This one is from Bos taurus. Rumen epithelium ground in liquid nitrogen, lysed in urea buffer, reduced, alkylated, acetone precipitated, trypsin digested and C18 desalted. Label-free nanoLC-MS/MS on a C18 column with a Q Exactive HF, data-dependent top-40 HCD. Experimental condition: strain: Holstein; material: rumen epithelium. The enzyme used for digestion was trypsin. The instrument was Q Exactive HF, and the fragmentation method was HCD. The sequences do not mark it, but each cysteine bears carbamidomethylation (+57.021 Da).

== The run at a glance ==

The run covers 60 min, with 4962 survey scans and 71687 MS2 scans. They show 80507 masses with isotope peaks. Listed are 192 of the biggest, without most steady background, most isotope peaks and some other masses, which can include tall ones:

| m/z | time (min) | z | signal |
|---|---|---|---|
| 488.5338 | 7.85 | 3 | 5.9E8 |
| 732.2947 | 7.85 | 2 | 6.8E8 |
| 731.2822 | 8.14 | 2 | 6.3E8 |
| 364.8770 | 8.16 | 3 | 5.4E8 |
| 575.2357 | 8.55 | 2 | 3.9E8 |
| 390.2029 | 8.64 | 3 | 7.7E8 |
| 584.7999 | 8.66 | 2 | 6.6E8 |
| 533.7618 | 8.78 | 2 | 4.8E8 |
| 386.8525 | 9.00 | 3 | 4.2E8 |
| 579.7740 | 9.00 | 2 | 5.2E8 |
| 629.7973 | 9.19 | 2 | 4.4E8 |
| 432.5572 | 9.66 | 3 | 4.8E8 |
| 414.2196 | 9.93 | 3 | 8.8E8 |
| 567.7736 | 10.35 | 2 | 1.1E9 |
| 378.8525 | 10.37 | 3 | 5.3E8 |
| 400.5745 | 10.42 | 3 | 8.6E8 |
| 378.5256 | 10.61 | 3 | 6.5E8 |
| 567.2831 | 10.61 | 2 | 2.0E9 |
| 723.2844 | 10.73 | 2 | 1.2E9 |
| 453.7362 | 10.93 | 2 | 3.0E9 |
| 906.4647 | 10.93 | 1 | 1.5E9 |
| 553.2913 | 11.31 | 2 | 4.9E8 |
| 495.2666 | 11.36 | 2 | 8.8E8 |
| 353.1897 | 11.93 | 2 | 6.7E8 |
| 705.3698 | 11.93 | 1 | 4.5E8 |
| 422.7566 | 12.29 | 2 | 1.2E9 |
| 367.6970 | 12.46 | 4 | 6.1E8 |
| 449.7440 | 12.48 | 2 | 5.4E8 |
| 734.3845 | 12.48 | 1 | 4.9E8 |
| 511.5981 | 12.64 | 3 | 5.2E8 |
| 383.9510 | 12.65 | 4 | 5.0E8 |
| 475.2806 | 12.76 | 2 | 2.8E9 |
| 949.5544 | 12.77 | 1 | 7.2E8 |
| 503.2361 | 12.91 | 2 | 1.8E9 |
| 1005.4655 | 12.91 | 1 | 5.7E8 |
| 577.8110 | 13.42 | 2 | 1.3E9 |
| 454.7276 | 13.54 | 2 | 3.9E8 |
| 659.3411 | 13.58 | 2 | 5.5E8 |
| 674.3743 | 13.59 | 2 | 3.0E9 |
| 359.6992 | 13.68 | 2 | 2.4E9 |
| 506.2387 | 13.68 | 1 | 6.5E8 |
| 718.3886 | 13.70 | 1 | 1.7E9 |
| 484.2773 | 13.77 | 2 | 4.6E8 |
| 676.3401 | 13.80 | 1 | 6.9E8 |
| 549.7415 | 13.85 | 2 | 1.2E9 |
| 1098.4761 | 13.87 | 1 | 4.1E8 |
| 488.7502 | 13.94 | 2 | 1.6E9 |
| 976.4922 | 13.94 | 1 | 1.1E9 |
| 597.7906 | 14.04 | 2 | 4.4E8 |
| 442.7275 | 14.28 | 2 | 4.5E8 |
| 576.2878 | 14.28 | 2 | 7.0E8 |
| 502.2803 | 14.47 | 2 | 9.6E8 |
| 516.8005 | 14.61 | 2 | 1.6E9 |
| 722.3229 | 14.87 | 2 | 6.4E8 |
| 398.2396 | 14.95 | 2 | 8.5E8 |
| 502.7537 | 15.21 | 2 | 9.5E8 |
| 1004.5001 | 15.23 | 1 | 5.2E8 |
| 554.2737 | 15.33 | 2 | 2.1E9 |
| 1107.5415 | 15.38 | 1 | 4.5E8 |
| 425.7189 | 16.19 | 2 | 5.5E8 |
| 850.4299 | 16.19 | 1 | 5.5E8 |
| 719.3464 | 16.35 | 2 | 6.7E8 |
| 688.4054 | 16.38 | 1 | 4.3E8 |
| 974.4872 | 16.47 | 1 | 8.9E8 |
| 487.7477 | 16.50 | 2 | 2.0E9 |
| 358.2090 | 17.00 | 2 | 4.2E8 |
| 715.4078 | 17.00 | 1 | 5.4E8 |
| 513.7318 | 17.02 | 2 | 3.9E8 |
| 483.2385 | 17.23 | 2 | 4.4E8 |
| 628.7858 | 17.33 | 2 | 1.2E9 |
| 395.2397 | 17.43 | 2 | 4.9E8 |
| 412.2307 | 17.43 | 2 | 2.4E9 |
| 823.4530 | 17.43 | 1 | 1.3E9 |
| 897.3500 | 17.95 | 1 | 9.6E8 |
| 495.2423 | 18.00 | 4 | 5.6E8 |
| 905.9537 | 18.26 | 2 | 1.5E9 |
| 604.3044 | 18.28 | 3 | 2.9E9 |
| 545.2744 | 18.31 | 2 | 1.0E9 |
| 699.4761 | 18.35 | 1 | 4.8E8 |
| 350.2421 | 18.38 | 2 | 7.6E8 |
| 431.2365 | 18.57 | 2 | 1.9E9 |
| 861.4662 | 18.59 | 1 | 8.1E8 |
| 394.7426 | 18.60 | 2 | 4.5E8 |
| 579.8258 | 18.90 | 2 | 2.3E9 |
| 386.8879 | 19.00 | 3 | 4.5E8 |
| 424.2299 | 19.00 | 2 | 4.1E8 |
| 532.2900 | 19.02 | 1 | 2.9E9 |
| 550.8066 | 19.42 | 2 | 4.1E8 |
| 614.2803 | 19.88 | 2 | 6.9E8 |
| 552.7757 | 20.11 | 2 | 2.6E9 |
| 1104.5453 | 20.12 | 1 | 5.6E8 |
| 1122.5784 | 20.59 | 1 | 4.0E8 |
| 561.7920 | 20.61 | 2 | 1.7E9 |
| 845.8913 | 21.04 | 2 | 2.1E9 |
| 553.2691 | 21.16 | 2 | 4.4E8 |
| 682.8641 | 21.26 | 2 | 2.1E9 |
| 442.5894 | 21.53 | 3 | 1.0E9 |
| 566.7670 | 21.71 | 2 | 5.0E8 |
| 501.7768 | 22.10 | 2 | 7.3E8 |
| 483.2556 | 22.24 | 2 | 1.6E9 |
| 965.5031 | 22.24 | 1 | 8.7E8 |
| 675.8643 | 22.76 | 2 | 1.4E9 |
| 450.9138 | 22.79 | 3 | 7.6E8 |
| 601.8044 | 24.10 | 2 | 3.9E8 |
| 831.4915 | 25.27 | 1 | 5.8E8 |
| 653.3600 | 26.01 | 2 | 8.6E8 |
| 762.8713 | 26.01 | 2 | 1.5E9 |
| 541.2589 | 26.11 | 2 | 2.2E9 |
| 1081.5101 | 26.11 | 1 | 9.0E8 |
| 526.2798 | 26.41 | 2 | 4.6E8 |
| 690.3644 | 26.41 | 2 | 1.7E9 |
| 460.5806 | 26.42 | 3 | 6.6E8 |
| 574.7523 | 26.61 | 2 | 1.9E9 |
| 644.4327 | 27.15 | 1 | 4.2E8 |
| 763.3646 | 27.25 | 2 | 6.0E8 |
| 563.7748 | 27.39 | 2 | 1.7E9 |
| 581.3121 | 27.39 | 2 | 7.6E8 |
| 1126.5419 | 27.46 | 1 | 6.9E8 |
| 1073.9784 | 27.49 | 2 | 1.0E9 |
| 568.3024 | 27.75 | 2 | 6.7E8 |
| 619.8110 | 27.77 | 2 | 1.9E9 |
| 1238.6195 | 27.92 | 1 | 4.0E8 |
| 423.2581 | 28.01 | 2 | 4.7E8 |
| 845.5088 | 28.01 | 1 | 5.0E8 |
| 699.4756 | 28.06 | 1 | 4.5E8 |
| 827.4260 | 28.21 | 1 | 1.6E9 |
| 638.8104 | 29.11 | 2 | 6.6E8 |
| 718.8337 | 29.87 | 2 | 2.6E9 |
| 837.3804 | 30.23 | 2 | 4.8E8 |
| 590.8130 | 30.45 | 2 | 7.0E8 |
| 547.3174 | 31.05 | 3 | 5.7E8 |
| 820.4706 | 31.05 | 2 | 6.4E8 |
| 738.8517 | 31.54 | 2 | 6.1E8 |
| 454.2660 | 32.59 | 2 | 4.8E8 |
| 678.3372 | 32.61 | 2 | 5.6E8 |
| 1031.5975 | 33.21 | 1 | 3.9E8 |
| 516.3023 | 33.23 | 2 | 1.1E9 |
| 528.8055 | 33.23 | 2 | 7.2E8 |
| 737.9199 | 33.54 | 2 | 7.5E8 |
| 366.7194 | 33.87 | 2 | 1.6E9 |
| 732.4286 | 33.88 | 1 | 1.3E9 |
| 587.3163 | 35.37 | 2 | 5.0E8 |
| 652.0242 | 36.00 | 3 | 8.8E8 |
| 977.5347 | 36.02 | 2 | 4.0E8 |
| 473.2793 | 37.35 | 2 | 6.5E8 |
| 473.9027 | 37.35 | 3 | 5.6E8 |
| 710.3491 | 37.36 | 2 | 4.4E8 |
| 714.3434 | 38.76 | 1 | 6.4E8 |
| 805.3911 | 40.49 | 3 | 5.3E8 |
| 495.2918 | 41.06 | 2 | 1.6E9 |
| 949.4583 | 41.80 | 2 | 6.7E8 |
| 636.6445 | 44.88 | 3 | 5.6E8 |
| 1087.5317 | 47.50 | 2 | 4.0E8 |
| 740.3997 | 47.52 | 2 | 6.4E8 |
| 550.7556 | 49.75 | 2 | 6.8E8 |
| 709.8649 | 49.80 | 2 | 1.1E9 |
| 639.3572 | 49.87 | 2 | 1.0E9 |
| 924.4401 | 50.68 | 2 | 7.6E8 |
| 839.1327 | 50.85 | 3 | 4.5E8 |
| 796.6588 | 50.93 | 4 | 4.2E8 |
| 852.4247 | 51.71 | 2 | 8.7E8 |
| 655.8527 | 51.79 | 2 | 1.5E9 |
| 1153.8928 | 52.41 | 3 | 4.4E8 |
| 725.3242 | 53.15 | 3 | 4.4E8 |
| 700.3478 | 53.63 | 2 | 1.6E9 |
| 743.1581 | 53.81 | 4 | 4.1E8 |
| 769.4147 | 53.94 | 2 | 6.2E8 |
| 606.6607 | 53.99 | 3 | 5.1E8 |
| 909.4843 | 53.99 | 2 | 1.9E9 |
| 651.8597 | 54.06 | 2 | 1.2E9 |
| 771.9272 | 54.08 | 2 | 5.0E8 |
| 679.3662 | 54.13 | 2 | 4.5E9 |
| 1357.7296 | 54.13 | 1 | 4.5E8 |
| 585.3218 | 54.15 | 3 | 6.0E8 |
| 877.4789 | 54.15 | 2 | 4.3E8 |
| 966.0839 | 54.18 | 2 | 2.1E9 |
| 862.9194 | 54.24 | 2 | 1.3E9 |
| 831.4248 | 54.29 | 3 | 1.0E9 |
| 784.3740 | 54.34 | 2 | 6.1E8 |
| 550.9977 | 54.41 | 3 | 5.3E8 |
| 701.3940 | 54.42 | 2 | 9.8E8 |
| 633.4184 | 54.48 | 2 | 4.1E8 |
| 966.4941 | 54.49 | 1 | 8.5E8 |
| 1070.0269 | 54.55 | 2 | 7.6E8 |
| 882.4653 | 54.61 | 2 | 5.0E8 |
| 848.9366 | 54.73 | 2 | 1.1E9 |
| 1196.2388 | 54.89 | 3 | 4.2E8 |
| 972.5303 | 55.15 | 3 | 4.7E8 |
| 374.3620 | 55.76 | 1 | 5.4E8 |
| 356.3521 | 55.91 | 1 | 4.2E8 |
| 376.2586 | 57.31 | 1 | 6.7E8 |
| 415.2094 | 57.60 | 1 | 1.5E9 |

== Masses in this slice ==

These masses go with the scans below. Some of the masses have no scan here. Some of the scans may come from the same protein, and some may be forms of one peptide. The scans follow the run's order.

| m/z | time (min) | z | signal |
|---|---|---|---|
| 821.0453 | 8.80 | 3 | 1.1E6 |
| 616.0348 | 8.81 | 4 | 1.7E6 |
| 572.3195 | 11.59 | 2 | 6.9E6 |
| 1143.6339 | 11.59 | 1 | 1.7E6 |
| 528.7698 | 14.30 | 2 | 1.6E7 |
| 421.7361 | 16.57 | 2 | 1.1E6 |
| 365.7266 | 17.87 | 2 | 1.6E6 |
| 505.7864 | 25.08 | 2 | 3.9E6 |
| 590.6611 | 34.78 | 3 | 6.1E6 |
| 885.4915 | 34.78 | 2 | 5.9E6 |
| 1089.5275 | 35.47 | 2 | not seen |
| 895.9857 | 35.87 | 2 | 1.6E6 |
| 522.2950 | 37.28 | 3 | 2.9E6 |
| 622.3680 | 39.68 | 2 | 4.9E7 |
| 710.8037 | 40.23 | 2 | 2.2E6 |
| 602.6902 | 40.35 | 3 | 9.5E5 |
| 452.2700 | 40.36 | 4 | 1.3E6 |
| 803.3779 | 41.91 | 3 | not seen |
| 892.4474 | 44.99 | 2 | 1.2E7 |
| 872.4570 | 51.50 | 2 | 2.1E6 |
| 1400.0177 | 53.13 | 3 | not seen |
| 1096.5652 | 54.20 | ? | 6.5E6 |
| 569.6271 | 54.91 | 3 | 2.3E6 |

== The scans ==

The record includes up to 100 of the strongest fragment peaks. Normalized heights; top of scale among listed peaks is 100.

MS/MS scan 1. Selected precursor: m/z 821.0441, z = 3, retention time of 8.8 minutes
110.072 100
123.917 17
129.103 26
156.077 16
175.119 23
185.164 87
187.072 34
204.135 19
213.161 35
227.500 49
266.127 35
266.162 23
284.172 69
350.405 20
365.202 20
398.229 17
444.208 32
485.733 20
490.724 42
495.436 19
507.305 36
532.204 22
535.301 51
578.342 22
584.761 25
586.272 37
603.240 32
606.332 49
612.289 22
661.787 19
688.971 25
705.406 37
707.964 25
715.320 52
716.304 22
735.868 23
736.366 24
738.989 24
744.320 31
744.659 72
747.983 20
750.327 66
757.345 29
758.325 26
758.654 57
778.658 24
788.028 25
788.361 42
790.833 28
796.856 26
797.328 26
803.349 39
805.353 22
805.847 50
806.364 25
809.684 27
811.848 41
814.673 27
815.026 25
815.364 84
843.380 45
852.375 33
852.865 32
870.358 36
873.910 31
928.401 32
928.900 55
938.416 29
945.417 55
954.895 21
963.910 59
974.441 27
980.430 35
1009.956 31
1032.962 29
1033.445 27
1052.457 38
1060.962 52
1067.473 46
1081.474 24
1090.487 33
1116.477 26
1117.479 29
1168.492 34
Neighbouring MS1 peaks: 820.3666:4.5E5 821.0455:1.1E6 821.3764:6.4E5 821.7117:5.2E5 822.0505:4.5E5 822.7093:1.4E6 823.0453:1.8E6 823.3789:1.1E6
Assignment: VLQGHAVQETDDTSHQEAACHK
Reliability: 99%
Ion assignments:
* 110.072 = imm H
* 129.103 = y1-H2O
* 185.164 = a2
* 213.161 = b2
* 266.127 = int(HQ)
* 266.162 = y2-H2O
* 284.172 = y2
* 444.208 = y3
* 490.724 = y8++
* 507.305 = a5
* 535.301 = b5
* 578.342 = a6
* 584.761 = y10++
* 586.272 = y5
* 606.332 = b6
* 705.406 = b7
* 715.320 = y6
* 750.327 = y20+++
* 788.028 = y21+++
* 788.361 = y21+++ isotope
* 815.364 = prec-NH3+++
* 843.380 = y7
* 870.358 = y15-NH3++
* 873.910 = b16++
* 928.401 = y16++
* 928.900 = y16++ isotope
* 938.416 = b17++
* 963.910 = y17++
* 980.430 = y8
* 1052.457 = y19-NH3++
* 1060.962 = y19++
* 1067.473 = y9
* 1116.477 = y20-NH3++

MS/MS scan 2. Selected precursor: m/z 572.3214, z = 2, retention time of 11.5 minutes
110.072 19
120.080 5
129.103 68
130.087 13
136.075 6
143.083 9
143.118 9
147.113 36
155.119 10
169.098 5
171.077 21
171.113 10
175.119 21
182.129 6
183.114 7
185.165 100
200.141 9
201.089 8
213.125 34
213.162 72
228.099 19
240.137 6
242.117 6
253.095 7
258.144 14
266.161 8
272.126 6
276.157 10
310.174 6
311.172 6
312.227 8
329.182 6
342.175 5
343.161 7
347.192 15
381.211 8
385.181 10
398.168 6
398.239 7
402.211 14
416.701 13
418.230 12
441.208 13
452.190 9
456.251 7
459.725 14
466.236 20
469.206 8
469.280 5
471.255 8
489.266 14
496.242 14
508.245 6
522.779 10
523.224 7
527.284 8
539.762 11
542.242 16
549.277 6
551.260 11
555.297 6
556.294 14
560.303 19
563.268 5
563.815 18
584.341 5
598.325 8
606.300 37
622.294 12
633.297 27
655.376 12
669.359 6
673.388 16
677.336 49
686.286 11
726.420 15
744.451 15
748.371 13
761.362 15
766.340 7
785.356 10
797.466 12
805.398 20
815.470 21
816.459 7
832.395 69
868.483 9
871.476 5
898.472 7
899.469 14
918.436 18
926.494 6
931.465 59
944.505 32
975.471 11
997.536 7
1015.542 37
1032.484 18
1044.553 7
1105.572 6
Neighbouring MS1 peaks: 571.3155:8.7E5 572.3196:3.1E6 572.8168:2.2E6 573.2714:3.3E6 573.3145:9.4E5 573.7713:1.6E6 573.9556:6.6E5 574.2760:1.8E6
Assignment: KAEAALAAAAEK
Reliability: 99%
Ion assignments:
* 129.103 = y1-H2O
* 130.087 = y1-NH3
* 147.113 = y1
* 182.129 = b2-H2O
* 183.114 = b2-NH3
* 200.141 = b2
* 258.144 = y2-H2O
* 272.126 = int(AEA)
* 276.157 = y2
* 311.172 = b3-H2O
* 329.182 = b3
* 343.161 = int(AEAA)
* 347.192 = y3
* 418.230 = y4
* 471.255 = b5
* 489.266 = y5
* 560.303 = y6
* 563.815 = prec-NH3++
* 584.341 = b6
* 655.376 = b7
* 673.388 = y7
* 726.420 = b8
* 815.470 = y9
* 868.483 = b10
* 926.494 = y10-H2O
* 944.505 = y10
* 997.536 = b11
* 1015.542 = y11

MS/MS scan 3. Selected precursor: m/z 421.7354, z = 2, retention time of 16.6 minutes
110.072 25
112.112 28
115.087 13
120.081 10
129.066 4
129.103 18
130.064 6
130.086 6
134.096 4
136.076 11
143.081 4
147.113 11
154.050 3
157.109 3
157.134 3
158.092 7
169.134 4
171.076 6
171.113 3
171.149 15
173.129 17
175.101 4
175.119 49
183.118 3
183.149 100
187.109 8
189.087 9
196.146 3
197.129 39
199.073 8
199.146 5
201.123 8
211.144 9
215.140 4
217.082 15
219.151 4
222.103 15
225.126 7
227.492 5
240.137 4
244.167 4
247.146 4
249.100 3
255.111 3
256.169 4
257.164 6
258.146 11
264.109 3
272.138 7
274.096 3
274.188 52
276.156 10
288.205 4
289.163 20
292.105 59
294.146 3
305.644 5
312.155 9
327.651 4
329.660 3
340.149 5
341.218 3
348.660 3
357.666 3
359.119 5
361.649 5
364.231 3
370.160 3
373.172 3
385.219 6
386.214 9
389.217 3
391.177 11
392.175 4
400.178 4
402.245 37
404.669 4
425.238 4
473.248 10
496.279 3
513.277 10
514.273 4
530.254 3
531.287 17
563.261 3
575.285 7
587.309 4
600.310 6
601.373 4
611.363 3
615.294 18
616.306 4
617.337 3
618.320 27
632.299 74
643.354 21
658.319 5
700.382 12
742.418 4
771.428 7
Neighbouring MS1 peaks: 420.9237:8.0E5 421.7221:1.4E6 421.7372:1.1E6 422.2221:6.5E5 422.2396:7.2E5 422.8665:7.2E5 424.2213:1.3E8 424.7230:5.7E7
Assignment: AALT[Dehydrated]IDEK
Reliability: 30%
Also possible: AALTID[Dehydrated]EK (prob. 5%)
Ion assignments for the leading candidate:
* 115.087 = a2
* 129.103 = y1-H2O
* 130.086 = y1-NH3
* 143.081 = b2
* 147.113 = y1
* 256.169 = b3
* 258.146 = y2-H2O
* 276.156 = y2
* 373.172 = y3-H2O
* 386.214 = y7++
* 391.177 = y3
* 587.309 = y5
* 700.382 = y6
* 771.428 = y7

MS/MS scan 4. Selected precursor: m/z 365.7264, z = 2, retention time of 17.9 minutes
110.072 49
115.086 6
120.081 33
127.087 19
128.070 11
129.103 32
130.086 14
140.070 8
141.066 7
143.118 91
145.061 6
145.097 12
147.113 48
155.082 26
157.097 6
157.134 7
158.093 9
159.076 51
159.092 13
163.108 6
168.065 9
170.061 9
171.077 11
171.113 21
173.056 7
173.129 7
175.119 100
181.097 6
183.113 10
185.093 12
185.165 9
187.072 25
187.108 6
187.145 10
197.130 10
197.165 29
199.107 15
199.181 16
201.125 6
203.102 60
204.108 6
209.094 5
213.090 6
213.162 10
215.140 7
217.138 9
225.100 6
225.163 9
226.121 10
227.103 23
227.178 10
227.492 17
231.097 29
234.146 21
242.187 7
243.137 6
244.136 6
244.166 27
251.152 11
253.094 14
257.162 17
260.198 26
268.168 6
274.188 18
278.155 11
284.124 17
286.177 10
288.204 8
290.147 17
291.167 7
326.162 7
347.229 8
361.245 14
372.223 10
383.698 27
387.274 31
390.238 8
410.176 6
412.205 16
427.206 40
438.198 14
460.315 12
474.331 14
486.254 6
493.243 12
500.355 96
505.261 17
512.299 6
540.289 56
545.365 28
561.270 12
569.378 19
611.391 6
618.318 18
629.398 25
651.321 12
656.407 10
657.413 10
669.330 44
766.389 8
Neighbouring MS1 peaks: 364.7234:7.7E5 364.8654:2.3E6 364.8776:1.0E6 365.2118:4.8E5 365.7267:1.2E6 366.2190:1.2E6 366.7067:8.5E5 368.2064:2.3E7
Assignment: TGKPISK
Reliability: 65%
Ion assignments:
* 129.103 = y1-H2O
* 130.086 = y1-NH3
* 141.066 = b2-H2O
* 147.113 = y1
* 159.076 = b2
* 234.146 = y2
* 347.229 = y3
* 611.391 = y6-H2O
* 629.398 = y6
Further peaks fit a co-eluting peptide: GLVGPELHDR [z=3] - b2 171.113, y1 175.119, y2 290.147, y3 427.206, y4 540.289, y5 669.330, y6 766.389

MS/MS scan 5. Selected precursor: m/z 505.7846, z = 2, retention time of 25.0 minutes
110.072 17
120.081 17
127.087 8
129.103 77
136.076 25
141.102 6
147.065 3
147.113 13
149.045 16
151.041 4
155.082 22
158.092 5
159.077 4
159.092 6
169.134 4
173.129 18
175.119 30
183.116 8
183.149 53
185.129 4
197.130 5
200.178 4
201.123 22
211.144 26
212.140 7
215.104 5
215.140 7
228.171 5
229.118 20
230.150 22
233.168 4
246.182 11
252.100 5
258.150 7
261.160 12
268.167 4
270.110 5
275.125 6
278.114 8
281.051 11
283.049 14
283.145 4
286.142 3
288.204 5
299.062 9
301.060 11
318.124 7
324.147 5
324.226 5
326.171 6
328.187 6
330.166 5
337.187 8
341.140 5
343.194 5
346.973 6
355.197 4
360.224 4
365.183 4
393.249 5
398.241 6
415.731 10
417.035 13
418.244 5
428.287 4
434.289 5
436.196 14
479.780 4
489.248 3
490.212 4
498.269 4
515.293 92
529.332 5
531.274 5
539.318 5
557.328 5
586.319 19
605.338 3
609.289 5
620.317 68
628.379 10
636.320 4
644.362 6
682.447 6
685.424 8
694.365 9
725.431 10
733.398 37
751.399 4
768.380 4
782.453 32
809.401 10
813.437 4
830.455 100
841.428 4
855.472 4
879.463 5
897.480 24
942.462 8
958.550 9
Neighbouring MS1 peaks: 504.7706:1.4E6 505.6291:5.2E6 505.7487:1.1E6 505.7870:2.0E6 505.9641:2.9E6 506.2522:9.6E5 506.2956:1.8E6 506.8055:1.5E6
Assignment: LDGPLPSGVR
Reliability: 99%
Ion assignments:
* 158.092 = y1-NH3
* 175.119 = y1
* 201.123 = a2
* 229.118 = b2
* 258.150 = y5++
* 268.167 = int(GPL)
* 270.110 = int(DGP)
* 286.142 = b3
* 355.197 = int(LPSG)
* 365.183 = b4-H2O
* 418.244 = y4
* 498.269 = y5-NH3
* 515.293 = y5
* 628.379 = y6
* 725.431 = y7
* 782.453 = y8
* 879.463 = y9-H2O
* 897.480 = y9
Further peaks fit a co-eluting peptide: KVDLTKPLIATCR [z=3] - b2 228.171, y3 436.196, b5 557.328, y5 620.317, b6 685.424, y6 733.398, y7 830.455, y8 958.550

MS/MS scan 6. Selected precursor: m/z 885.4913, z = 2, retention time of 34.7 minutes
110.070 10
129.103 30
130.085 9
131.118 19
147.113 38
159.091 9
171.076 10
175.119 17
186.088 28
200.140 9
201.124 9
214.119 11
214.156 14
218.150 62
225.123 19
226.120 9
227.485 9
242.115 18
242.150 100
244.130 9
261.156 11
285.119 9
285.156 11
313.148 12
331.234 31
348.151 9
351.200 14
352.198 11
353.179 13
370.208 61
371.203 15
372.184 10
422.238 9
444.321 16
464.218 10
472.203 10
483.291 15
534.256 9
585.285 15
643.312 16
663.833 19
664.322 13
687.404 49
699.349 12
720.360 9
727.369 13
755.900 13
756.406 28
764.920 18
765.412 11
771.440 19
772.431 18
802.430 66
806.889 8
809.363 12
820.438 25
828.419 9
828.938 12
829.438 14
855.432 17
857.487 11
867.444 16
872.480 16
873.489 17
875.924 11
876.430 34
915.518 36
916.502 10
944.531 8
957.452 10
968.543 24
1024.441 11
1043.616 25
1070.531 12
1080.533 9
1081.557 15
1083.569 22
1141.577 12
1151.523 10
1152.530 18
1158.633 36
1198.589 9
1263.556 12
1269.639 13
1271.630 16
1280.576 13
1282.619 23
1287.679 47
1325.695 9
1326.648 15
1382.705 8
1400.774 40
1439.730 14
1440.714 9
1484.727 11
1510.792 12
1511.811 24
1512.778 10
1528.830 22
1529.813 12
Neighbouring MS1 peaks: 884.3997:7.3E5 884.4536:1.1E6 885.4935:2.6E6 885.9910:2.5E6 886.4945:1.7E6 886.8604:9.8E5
Assignment: LQQLEDKLN[Deamidated]NELLAK
Reliability: 99%
Ion assignments:
* 129.103 = y1-H2O
* 130.085 = y1-NH3
* 147.113 = y1
* 200.140 = y2-H2O
* 201.124 = y2-NH3
* 214.156 = a2
* 218.150 = y2
* 225.123 = b2-NH3
* 242.150 = b2
* 244.130 = int(DK)
* 331.234 = y3
* 352.198 = b3-H2O
* 353.179 = b3-NH3
* 370.208 = b3
* 444.321 = y4
* 472.203 = int(LN[Deamidated]NE)
* 483.291 = b4
* 663.833 = b11++
* 687.404 = y6
* 720.360 = b12++
* 727.369 = b6
* 755.900 = y13-H2O++
* 756.406 = y13-NH3++
* 764.920 = y13++
* 802.430 = y7
* 820.438 = y14-NH3++
* 828.938 = y14++
* 829.438 = y14++ isotope
* 915.518 = y8
* 968.543 = b8
* 1043.616 = y9
* 1083.569 = b9
* 1158.633 = y10
* 1287.679 = y11
* 1326.648 = b11
* 1400.774 = y12
* 1439.730 = b12
* 1510.792 = y13-H2O
* 1511.811 = y13-NH3
* 1528.830 = y13

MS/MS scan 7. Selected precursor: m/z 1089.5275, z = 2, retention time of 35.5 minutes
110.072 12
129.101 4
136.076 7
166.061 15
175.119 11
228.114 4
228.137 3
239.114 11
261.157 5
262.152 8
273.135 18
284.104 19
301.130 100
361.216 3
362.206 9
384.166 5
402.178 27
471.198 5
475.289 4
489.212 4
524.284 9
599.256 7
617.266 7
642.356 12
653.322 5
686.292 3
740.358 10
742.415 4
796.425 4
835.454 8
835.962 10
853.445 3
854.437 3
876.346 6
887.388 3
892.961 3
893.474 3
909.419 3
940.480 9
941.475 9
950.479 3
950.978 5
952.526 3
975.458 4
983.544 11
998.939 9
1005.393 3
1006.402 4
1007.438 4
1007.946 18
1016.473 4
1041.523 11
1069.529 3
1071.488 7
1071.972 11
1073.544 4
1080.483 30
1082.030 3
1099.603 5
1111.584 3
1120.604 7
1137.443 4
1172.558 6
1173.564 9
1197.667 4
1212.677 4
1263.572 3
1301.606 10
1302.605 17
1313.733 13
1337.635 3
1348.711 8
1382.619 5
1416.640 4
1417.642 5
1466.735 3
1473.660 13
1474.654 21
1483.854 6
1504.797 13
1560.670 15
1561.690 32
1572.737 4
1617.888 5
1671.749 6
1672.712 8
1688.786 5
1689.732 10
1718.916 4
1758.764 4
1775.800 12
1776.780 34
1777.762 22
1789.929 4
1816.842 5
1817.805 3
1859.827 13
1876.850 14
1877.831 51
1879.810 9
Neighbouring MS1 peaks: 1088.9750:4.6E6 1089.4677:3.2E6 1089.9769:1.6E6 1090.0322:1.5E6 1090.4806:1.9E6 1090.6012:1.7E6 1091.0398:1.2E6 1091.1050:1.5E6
Assignment: YDDDGEGITLFRPSHLTNK
Reliability: 90%
Ion assignments:
* 110.072 = imm H
* 129.101 = y1-H2O
* 136.076 = imm Y
* 261.157 = y2
* 362.206 = y3
* 475.289 = y4
* 742.415 = y13++
* 796.425 = y7
* 835.454 = y15++
* 835.962 = y15++ isotope
* 892.961 = y16++
* 941.475 = y17-H2O++
* 950.479 = y17++
* 950.978 = y17++ isotope
* 952.526 = y8
* 1007.946 = b18-NH3++
* 1016.473 = b18++
* 1099.603 = y9
* 1212.677 = y10
* 1313.733 = y11
* 1382.619 = b12
* 1483.854 = y13
* 1816.842 = b16

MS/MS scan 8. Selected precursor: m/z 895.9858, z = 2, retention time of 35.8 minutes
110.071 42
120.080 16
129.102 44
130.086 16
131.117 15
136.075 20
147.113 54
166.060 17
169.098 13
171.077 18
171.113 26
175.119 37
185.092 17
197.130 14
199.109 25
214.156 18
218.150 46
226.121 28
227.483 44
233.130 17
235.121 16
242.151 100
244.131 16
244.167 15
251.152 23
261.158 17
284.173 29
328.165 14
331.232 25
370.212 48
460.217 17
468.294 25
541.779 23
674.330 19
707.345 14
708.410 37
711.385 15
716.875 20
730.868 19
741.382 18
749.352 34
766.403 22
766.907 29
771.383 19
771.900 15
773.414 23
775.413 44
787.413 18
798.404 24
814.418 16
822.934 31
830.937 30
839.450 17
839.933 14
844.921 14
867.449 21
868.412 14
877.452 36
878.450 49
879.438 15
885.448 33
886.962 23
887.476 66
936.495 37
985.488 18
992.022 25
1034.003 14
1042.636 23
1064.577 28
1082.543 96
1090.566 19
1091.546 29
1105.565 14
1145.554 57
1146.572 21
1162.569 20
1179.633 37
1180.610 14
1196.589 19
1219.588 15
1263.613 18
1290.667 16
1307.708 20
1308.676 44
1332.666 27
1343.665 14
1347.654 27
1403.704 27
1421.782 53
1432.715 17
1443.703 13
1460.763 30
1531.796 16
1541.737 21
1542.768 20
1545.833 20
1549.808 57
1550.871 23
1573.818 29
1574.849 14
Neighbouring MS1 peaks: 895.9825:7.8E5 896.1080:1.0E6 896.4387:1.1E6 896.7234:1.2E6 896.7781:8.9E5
Compared with scan 6, this peptide measures about 20.99 Da heavier. Recurring here: scan 6's b2, b3, y1, y2 and y3. Moved by the same mass, divided by the ion's charge: that scan's b11 to 1347.654, b11++ to 674.330, b12++ to 730.868, y10 to 1179.633, y11 to 1308.676.
Assignment: LQQLEDKLNNELLAK, carrying a sodium ion in place of a proton (+21.982 Da) at an undetermined site
Reliability: 90%
Ion assignments:
* 129.102 = y1-H2O
* 130.086 = y1-NH3
* 147.113 = y1
* 214.156 = a2
* 218.150 = y2
* 242.151 = b2
* 331.232 = y3
* 370.212 = b3
* 674.330 = b11++
* 711.385 = y12++
* 730.868 = b12++
* 749.352 = b6
* 766.403 = y13-H2O++
* 766.907 = y13-NH3++
* 775.413 = y13++
* 787.413 = b13++
* 814.418 = b14-NH3++
* 822.934 = b14++
* 830.937 = y14-NH3++
* 839.450 = y14++
* 877.452 = b7
* 887.476 = prec-NH3++
* 1042.636 = y9
* 1179.633 = y10
* 1290.667 = y11-H2O
* 1308.676 = y11
* 1347.654 = b11
* 1421.782 = y12
* 1443.703 = b12-NH3
* 1460.763 = b12
* 1531.796 = y13-H2O
* 1545.833 = a13
* 1549.808 = y13
* 1573.818 = b13

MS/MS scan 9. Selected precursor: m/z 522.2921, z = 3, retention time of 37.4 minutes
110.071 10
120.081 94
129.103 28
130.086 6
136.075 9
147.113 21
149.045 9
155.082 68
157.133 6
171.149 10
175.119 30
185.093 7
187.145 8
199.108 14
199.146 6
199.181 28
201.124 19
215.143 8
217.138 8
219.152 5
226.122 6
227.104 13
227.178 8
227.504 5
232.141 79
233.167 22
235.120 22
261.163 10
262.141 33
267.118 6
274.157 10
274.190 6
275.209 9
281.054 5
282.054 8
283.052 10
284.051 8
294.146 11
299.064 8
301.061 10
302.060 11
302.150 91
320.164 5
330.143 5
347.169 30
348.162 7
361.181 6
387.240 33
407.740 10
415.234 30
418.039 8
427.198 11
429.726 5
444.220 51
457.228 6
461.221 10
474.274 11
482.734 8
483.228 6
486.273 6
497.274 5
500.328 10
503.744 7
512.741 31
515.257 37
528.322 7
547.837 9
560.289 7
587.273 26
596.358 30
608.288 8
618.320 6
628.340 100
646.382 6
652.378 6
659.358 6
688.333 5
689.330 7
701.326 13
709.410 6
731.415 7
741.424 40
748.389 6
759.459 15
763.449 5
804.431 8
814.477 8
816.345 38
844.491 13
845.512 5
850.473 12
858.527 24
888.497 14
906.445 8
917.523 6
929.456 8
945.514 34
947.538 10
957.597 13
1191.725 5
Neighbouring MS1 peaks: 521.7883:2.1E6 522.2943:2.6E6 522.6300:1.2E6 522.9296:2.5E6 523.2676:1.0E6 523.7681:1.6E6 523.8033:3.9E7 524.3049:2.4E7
Assignment: FPEPHVVLEELKK
Reliability: 90%
Ion assignments:
* 110.071 = imm H
* 120.081 = imm F
* 129.103 = y1-H2O
* 130.086 = y1-NH3
* 147.113 = y1
* 217.138 = a2
* 275.209 = y2
* 547.837 = y9++
* 596.358 = y10++
* 608.288 = b5
* 646.382 = y5
* 652.378 = y11-NH3++
* 689.330 = b6-H2O
* 709.410 = y12++
* 759.459 = y6
* 858.527 = y7
* 957.597 = y8
* 1191.725 = y10

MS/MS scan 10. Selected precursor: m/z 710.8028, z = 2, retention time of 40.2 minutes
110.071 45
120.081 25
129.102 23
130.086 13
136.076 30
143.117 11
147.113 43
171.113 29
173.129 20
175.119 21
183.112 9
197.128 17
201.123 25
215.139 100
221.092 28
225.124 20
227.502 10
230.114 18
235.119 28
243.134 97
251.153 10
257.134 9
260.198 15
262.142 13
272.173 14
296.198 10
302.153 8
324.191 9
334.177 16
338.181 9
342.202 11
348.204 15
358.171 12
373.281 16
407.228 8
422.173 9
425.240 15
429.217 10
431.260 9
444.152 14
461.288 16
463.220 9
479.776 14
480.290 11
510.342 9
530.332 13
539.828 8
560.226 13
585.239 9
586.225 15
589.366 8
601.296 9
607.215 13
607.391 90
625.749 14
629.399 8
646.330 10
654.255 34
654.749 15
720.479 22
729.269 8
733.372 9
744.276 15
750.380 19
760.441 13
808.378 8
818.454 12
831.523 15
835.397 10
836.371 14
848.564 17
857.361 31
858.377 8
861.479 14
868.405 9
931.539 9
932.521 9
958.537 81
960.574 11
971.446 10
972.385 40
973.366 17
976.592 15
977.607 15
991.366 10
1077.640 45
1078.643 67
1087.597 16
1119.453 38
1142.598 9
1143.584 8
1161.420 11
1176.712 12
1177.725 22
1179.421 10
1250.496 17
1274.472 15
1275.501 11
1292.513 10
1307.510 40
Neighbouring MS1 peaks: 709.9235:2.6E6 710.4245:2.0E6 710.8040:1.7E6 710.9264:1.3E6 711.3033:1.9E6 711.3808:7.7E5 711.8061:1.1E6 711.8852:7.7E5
Assignment: LGMFDLHYCDK with a sodium ion in place of a proton (+21.982 Da); the site is not settled
Reliability: 90%
Ion assignments:
* 110.071 = imm H
* 120.081 = imm F
* 129.102 = y1-H2O
* 130.086 = y1-NH3
* 136.076 = imm Y
* 143.117 = a2
* 147.113 = y1
* 171.113 = b2
* 262.142 = y2
* 302.153 = b3
* 422.173 = y3
* 560.226 = y8++
* 585.239 = y4
* 586.225 = b5
* 625.749 = y9++
* 654.255 = y10++
* 808.378 = a7
* 836.371 = b7
* 972.385 = y7
* 1119.453 = y8
* 1250.496 = y9
* 1274.472 = b10
* 1307.510 = y10

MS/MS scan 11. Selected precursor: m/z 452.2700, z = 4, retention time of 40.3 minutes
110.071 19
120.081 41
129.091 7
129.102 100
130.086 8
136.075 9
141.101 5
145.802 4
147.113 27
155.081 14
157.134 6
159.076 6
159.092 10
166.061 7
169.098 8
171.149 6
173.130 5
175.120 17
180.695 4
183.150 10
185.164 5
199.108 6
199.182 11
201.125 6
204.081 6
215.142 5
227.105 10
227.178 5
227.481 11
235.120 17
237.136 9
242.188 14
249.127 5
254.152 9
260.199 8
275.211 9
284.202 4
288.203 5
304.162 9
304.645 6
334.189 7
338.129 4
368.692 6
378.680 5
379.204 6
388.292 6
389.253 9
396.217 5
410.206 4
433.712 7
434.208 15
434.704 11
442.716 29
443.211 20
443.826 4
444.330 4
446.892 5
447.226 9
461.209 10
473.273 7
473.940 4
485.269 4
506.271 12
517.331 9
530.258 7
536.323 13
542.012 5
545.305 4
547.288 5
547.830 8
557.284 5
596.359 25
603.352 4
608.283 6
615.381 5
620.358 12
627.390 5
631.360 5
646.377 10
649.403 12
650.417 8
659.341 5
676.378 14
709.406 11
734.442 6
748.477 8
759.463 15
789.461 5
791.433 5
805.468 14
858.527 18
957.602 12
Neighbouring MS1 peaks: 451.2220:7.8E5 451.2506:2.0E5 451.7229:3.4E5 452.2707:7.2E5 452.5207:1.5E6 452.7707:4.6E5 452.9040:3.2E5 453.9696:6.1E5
Relative to scan 9, this peptide measures about 241.20 Da heavier. Shared peaks include scan 9's y2, y5, y6, y7, y8, y9++, y10++ and y12++.
Assignment: LKFPEPHVVLEELKK
Reliability: 99%
Ion assignments:
* 110.071 = imm H
* 120.081 = imm F
* 129.102 = y1-H2O
* 130.086 = y1-NH3
* 147.113 = y1
* 242.188 = b2
* 275.211 = y2
* 334.189 = int(PHV)
* 388.292 = y3
* 389.253 = b3
* 473.273 = y12+++
* 517.331 = y4
* 547.830 = y9++
* 596.359 = y10++
* 646.377 = y5
* 709.406 = y12++
* 759.463 = y6
* 858.527 = y7
* 957.602 = y8

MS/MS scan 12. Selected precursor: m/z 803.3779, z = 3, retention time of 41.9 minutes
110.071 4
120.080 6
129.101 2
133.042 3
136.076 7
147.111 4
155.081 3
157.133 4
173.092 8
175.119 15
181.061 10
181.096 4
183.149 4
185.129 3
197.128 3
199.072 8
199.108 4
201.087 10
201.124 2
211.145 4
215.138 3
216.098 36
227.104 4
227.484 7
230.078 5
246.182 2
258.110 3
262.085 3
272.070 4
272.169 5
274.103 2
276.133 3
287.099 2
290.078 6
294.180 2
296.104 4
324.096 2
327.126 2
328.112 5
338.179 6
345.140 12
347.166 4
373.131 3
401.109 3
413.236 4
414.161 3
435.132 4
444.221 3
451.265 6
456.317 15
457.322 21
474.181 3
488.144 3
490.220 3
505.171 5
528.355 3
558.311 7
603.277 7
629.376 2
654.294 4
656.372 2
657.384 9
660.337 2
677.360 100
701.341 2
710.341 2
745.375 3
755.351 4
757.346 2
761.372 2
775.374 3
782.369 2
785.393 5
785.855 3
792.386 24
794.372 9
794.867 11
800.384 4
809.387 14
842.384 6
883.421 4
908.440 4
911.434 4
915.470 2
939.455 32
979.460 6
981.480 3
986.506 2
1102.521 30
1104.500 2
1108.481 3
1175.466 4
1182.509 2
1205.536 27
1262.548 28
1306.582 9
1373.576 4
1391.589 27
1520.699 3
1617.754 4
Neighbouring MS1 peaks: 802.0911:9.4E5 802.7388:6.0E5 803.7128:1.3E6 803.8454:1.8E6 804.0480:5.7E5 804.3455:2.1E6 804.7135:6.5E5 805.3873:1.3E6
Assignment: AEGDTLGFPTLTPEHSGTYVCR
Reliability: 99%
Ion assignments:
* 110.071 = imm H
* 120.080 = imm F
* 133.042 = imm C(cam)
* 136.076 = imm Y
* 173.092 = a2
* 175.119 = y1
* 201.087 = b2
* 258.110 = b3
* 274.103 = int(GDT)
* 373.131 = b4
* 413.236 = int(PTLT)
* 474.181 = b5
* 490.220 = y8++
* 603.277 = y10++
* 701.341 = y12-H2O++
* 710.341 = y12++
* 755.351 = y6
* 800.384 = y14-H2O++
* 809.387 = y14++
* 842.384 = y7
* 911.434 = y16++
* 979.460 = y8
* 1102.521 = b11
* 1108.481 = y9
* 1205.536 = y10
* 1306.582 = y11
* 1520.699 = y13
* 1617.754 = y14
Further peaks fit a co-eluting peptide: SQECYFDPELYR [z=2] - b2 216.098, y2 338.179, b3 345.140, y3 451.265, b4 505.171, y5 677.360, y6 792.386, y7 939.455, y9 1262.548, y10 1391.589

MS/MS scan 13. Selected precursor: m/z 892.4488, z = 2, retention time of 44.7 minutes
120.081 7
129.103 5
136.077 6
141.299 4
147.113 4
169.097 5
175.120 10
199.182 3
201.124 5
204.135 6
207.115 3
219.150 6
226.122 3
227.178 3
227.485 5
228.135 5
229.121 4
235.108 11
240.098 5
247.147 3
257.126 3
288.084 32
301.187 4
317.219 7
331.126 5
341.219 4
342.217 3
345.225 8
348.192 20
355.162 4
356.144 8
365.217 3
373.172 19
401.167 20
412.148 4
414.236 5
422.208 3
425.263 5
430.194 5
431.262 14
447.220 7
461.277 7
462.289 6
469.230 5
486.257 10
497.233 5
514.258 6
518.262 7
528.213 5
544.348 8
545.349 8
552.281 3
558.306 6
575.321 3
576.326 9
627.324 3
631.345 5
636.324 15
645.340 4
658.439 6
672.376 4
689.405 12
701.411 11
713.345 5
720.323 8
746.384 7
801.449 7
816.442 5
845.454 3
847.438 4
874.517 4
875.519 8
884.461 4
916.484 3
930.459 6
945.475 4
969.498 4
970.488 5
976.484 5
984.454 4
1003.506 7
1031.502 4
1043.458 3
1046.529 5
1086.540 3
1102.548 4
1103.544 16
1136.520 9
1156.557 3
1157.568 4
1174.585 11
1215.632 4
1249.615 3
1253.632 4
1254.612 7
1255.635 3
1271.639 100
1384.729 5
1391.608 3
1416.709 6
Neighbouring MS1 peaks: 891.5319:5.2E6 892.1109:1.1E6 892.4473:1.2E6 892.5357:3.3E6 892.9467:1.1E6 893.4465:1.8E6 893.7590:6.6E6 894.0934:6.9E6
Assignment: DSQVVVDVLDPEDAPGK selected as M+1
Reliability: 45%
Ion assignments:
* 129.103 = y1-H2O
* 147.113 = y1
* 204.135 = y2
* 301.187 = y3
* 331.126 = b3
* 430.194 = b4
* 713.345 = y7
* 1254.612 = y12

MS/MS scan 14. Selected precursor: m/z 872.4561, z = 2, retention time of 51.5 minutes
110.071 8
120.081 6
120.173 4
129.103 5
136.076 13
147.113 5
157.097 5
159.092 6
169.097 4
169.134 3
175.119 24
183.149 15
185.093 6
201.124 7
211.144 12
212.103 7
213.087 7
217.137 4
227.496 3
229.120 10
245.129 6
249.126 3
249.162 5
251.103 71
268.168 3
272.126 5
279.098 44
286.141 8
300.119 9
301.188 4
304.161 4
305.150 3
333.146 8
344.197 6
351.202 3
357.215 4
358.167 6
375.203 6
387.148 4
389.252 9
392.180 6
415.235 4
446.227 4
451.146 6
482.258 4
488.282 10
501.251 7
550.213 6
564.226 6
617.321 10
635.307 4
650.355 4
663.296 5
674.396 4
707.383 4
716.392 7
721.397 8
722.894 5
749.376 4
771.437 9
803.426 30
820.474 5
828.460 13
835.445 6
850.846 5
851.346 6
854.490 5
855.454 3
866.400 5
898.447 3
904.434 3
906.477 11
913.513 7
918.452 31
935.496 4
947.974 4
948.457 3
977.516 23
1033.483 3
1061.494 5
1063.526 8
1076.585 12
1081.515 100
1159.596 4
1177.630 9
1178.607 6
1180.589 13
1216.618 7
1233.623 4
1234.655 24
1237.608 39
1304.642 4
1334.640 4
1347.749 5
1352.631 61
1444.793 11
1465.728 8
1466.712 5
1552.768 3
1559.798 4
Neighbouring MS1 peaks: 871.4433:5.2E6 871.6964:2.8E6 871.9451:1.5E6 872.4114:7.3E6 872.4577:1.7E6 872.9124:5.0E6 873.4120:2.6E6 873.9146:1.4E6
Assignment: SPDPLGTVAAQSLNFAR
Reliability: 99%
Ion assignments:
* 120.081 = imm F
* 157.097 = a2
* 175.119 = y1
* 185.093 = b2
* 272.126 = a3
* 300.119 = b3
* 707.383 = y6
* 722.894 = y14++
* 749.376 = b8-H2O
* 835.445 = y7
* 906.477 = y8
* 977.516 = y9
* 1076.585 = y10
* 1177.630 = y11
* 1234.655 = y12
* 1347.749 = y13
* 1444.793 = y14
* 1552.768 = b16-NH3
Further peaks fit a co-eluting peptide: DYIDGVYDSVELAER [z=2] - b2 279.098, y2 304.161, b3 392.180, y4 488.282, b5 564.226, y5 617.321, b6 663.296, y6 716.392, y7 803.426, y8 918.452, y9 1081.515, y10 1180.589, y11 1237.608, y12 1352.631

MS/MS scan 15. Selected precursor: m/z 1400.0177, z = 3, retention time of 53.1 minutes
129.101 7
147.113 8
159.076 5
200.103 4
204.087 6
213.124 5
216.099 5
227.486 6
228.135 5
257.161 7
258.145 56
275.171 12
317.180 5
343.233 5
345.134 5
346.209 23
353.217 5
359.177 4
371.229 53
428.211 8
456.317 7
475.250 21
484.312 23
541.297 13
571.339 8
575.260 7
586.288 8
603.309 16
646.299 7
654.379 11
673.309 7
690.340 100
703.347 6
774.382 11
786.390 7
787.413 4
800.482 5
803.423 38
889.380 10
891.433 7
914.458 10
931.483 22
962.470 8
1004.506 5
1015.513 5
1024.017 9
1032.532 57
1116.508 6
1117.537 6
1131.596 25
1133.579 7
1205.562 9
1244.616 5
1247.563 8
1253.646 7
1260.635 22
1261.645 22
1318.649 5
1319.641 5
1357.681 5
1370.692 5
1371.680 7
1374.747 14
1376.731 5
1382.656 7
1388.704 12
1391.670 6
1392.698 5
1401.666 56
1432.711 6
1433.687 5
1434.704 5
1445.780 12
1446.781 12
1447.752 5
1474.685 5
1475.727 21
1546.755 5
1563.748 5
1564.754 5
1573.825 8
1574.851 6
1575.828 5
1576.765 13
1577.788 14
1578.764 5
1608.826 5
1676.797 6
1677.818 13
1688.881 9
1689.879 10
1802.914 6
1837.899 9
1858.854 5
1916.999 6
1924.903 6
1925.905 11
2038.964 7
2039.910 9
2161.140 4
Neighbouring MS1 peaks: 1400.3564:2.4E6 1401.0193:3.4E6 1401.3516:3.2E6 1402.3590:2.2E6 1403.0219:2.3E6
Assignment: SAVLISTKPGCFIAGADLNMLNSCTTSQEVTQISQEAQK
Reliability: 99%
Ion assignments:
* 129.101 = y1-H2O
* 147.113 = y1
* 159.076 = b2
* 200.103 = int(AQ)
* 216.099 = int(SQ)
* 228.135 = int(LN)
* 257.161 = y2-H2O
* 258.145 = b3
* 275.171 = y2
* 317.180 = int(STK)
* 343.233 = a4
* 346.209 = y3
* 353.217 = b4-H2O
* 359.177 = int(LNM)
* 371.229 = b4
* 456.317 = a5
* 475.250 = y4
* 484.312 = b5
* 571.339 = b6
* 575.260 = int(PGCFI)
* 586.288 = y5-NH3
* 603.309 = y5
* 646.299 = int(PGCFIA)
* 654.379 = b7-H2O
* 673.309 = y6-NH3
* 690.340 = y6
* 786.390 = y7-NH3
* 787.413 = b16++
* 800.482 = b8
* 803.423 = y7
* 914.458 = y8-NH3
* 931.483 = y8
* 1015.513 = y9-NH3
* 1024.017 = b20++
* 1032.532 = y9
* 1131.596 = y10
* 1244.616 = b12-NH3
* 1260.635 = y11
* 1261.645 = b12
* 1370.692 = y12-H2O
* 1371.680 = y12-NH3
* 1374.747 = b13
* 1388.704 = y12
* 1445.780 = b14
* 1446.781 = b14 isotope
* 1475.727 = y13
* 1573.825 = b16
* 1576.765 = y14
* 1677.818 = y15
* 1688.881 = b17
* 1689.879 = b17 isotope
* 1924.903 = y17
* 1925.905 = y17 isotope
* 2038.964 = y18

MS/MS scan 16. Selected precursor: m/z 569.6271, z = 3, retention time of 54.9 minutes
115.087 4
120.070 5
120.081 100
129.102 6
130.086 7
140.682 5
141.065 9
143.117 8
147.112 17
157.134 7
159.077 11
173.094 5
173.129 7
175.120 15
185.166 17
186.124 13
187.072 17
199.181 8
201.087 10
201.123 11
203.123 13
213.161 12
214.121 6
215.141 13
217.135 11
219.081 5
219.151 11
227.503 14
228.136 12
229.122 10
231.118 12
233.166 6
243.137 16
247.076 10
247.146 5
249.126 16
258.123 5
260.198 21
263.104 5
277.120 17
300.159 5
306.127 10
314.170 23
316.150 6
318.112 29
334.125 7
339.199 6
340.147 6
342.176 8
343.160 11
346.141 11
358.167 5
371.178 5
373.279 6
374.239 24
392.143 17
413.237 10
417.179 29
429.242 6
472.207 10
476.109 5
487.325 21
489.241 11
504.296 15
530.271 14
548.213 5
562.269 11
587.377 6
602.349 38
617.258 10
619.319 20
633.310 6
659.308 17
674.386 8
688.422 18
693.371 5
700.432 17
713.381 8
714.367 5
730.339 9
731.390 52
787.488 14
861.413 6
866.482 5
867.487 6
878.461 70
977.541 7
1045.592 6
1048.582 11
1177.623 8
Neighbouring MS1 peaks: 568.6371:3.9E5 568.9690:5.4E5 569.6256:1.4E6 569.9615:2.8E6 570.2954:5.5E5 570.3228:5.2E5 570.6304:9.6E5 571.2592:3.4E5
Assignment: ADMVIEAVFEDLNLK
Reliability: 99%
Ion assignments:
* 120.081 = imm F
* 129.102 = y1-H2O
* 130.086 = y1-NH3
* 147.112 = y1
* 159.077 = a2
* 173.094 = int(EA-CO)
* 185.166 = int(VI-CO)
* 187.072 = b2
* 201.087 = int(EA)
* 203.123 = int(MV-CO)
* 213.161 = int(VI)
* 215.141 = int(IE-CO)
* 219.081 = int(DM-CO)
* 219.151 = int(VF-CO)
* 228.136 = int(LN)
* 231.118 = int(MV)
* 243.137 = int(IE)
* 247.076 = int(DM)
* 247.146 = int(VF)
* 249.126 = int(FE-CO)
* 260.198 = y2
* 277.120 = int(FE)
* 300.159 = int(EAV)
* 314.170 = int(IEA)
* 318.112 = b3
* 343.160 = int(DLN)
* 346.141 = int(DMV)
* 374.239 = y3
* 392.143 = int(FED)
* 413.237 = int(VIEA)
* 417.179 = b4
* 472.207 = int(EDLN)
* 487.325 = y4
* 530.271 = b5
* 602.349 = y5
* 659.308 = b6
* 713.381 = y6-H2O
* 714.367 = y6-NH3
* 730.339 = b7
* 731.390 = y6
* 878.461 = y7
* 977.541 = y8
* 1048.582 = y9
* 1177.623 = y10

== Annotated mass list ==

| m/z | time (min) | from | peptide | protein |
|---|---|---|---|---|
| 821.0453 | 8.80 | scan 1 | VLQGHAVQETDDTSHQEAACHK | SERPINA1 |
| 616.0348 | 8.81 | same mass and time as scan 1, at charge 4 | VLQGHAVQETDDTSHQEAACHK | SERPINA1 |
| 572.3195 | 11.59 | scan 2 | KAEAALAAAAEK | SELENOH |
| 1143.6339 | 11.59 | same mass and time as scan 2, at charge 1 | KAEAALAAAAEK | SELENOH |
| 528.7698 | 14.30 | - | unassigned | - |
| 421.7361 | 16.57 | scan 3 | AALT[Dehydrated]IDEK (only a guess) | SERPINA1, if the peptide is right |
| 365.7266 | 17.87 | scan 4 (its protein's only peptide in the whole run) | TGKPISK (uncertain) | CPD, if the peptide is right (rests on one peptide) |
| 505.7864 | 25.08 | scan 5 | LDGPLPSGVR | NECTIN4 |
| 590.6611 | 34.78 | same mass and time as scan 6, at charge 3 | LQQLEDKLN[Deamidated]NELLAK | SERPINA1 |
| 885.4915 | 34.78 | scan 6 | LQQLEDKLN[Deamidated]NELLAK | SERPINA1 |
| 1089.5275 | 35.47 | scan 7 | YDDDGEGITLFRPSHLTNK | PDIA3 |
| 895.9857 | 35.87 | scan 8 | LQQLEDKLNNELLAK with a sodium ion in place of a proton (+21.982 Da); the site is not settled | SERPINA1 |
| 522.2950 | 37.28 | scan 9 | FPEPHVVLEELKK | SELENOH |
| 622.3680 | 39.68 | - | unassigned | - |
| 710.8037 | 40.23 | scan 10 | LGMFDLHYCDK and a sodium ion in place of a proton (+21.982 Da), position not fixed by the fragments | SERPINA1 |
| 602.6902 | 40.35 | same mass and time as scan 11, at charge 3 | LKFPEPHVVLEELKK | SELENOH |
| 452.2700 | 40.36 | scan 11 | LKFPEPHVVLEELKK | SELENOH |
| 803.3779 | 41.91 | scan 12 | AEGDTLGFPTLTPEHSGTYVCR | NECTIN4 |
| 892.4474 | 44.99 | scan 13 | DSQVVVDVLDPEDAPGK selected as M+1 (only a guess) | NECTIN4, if the peptide is right |
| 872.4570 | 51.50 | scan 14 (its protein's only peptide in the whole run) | SPDPLGTVAAQSLNFAR | TSC22D4 (rests on one peptide) |
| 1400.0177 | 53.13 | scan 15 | SAVLISTKPGCFIAGADLNMLNSCTTSQEVTQISQEAQK | HADHA |
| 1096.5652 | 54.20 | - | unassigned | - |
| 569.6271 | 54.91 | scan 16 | ADMVIEAVFEDLNLK | HADHA |

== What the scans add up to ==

- Scans 1, 6, 8 and 10: 3 peptides of Alpha-1-antiproteinase (SERPINA1, P34955). These scans cover residues 26-47, 246-256 and 282-296 of its 416 residues. Scan 3 may belong here too.
- Scans 2, 9 and 11: 3 peptides of Selenoprotein H (SELENOH, A0AAA9TXF1). These scans cover residues 9-20 and 105-119 of its 122 residues.
- Scans 5 and 12: 2 peptides of Nectin-4 (NECTIN4, Q5E9Z9). These scans cover residues 285-316 of its 510 residues. Scan 13 may belong here too.
- Scans 15 and 16: 2 peptides of Trifunctional enzyme subunit alpha, mitochondrial (HADHA, Q3SZ00). These scans cover residues 87-125 and 441-455 of its 763 residues.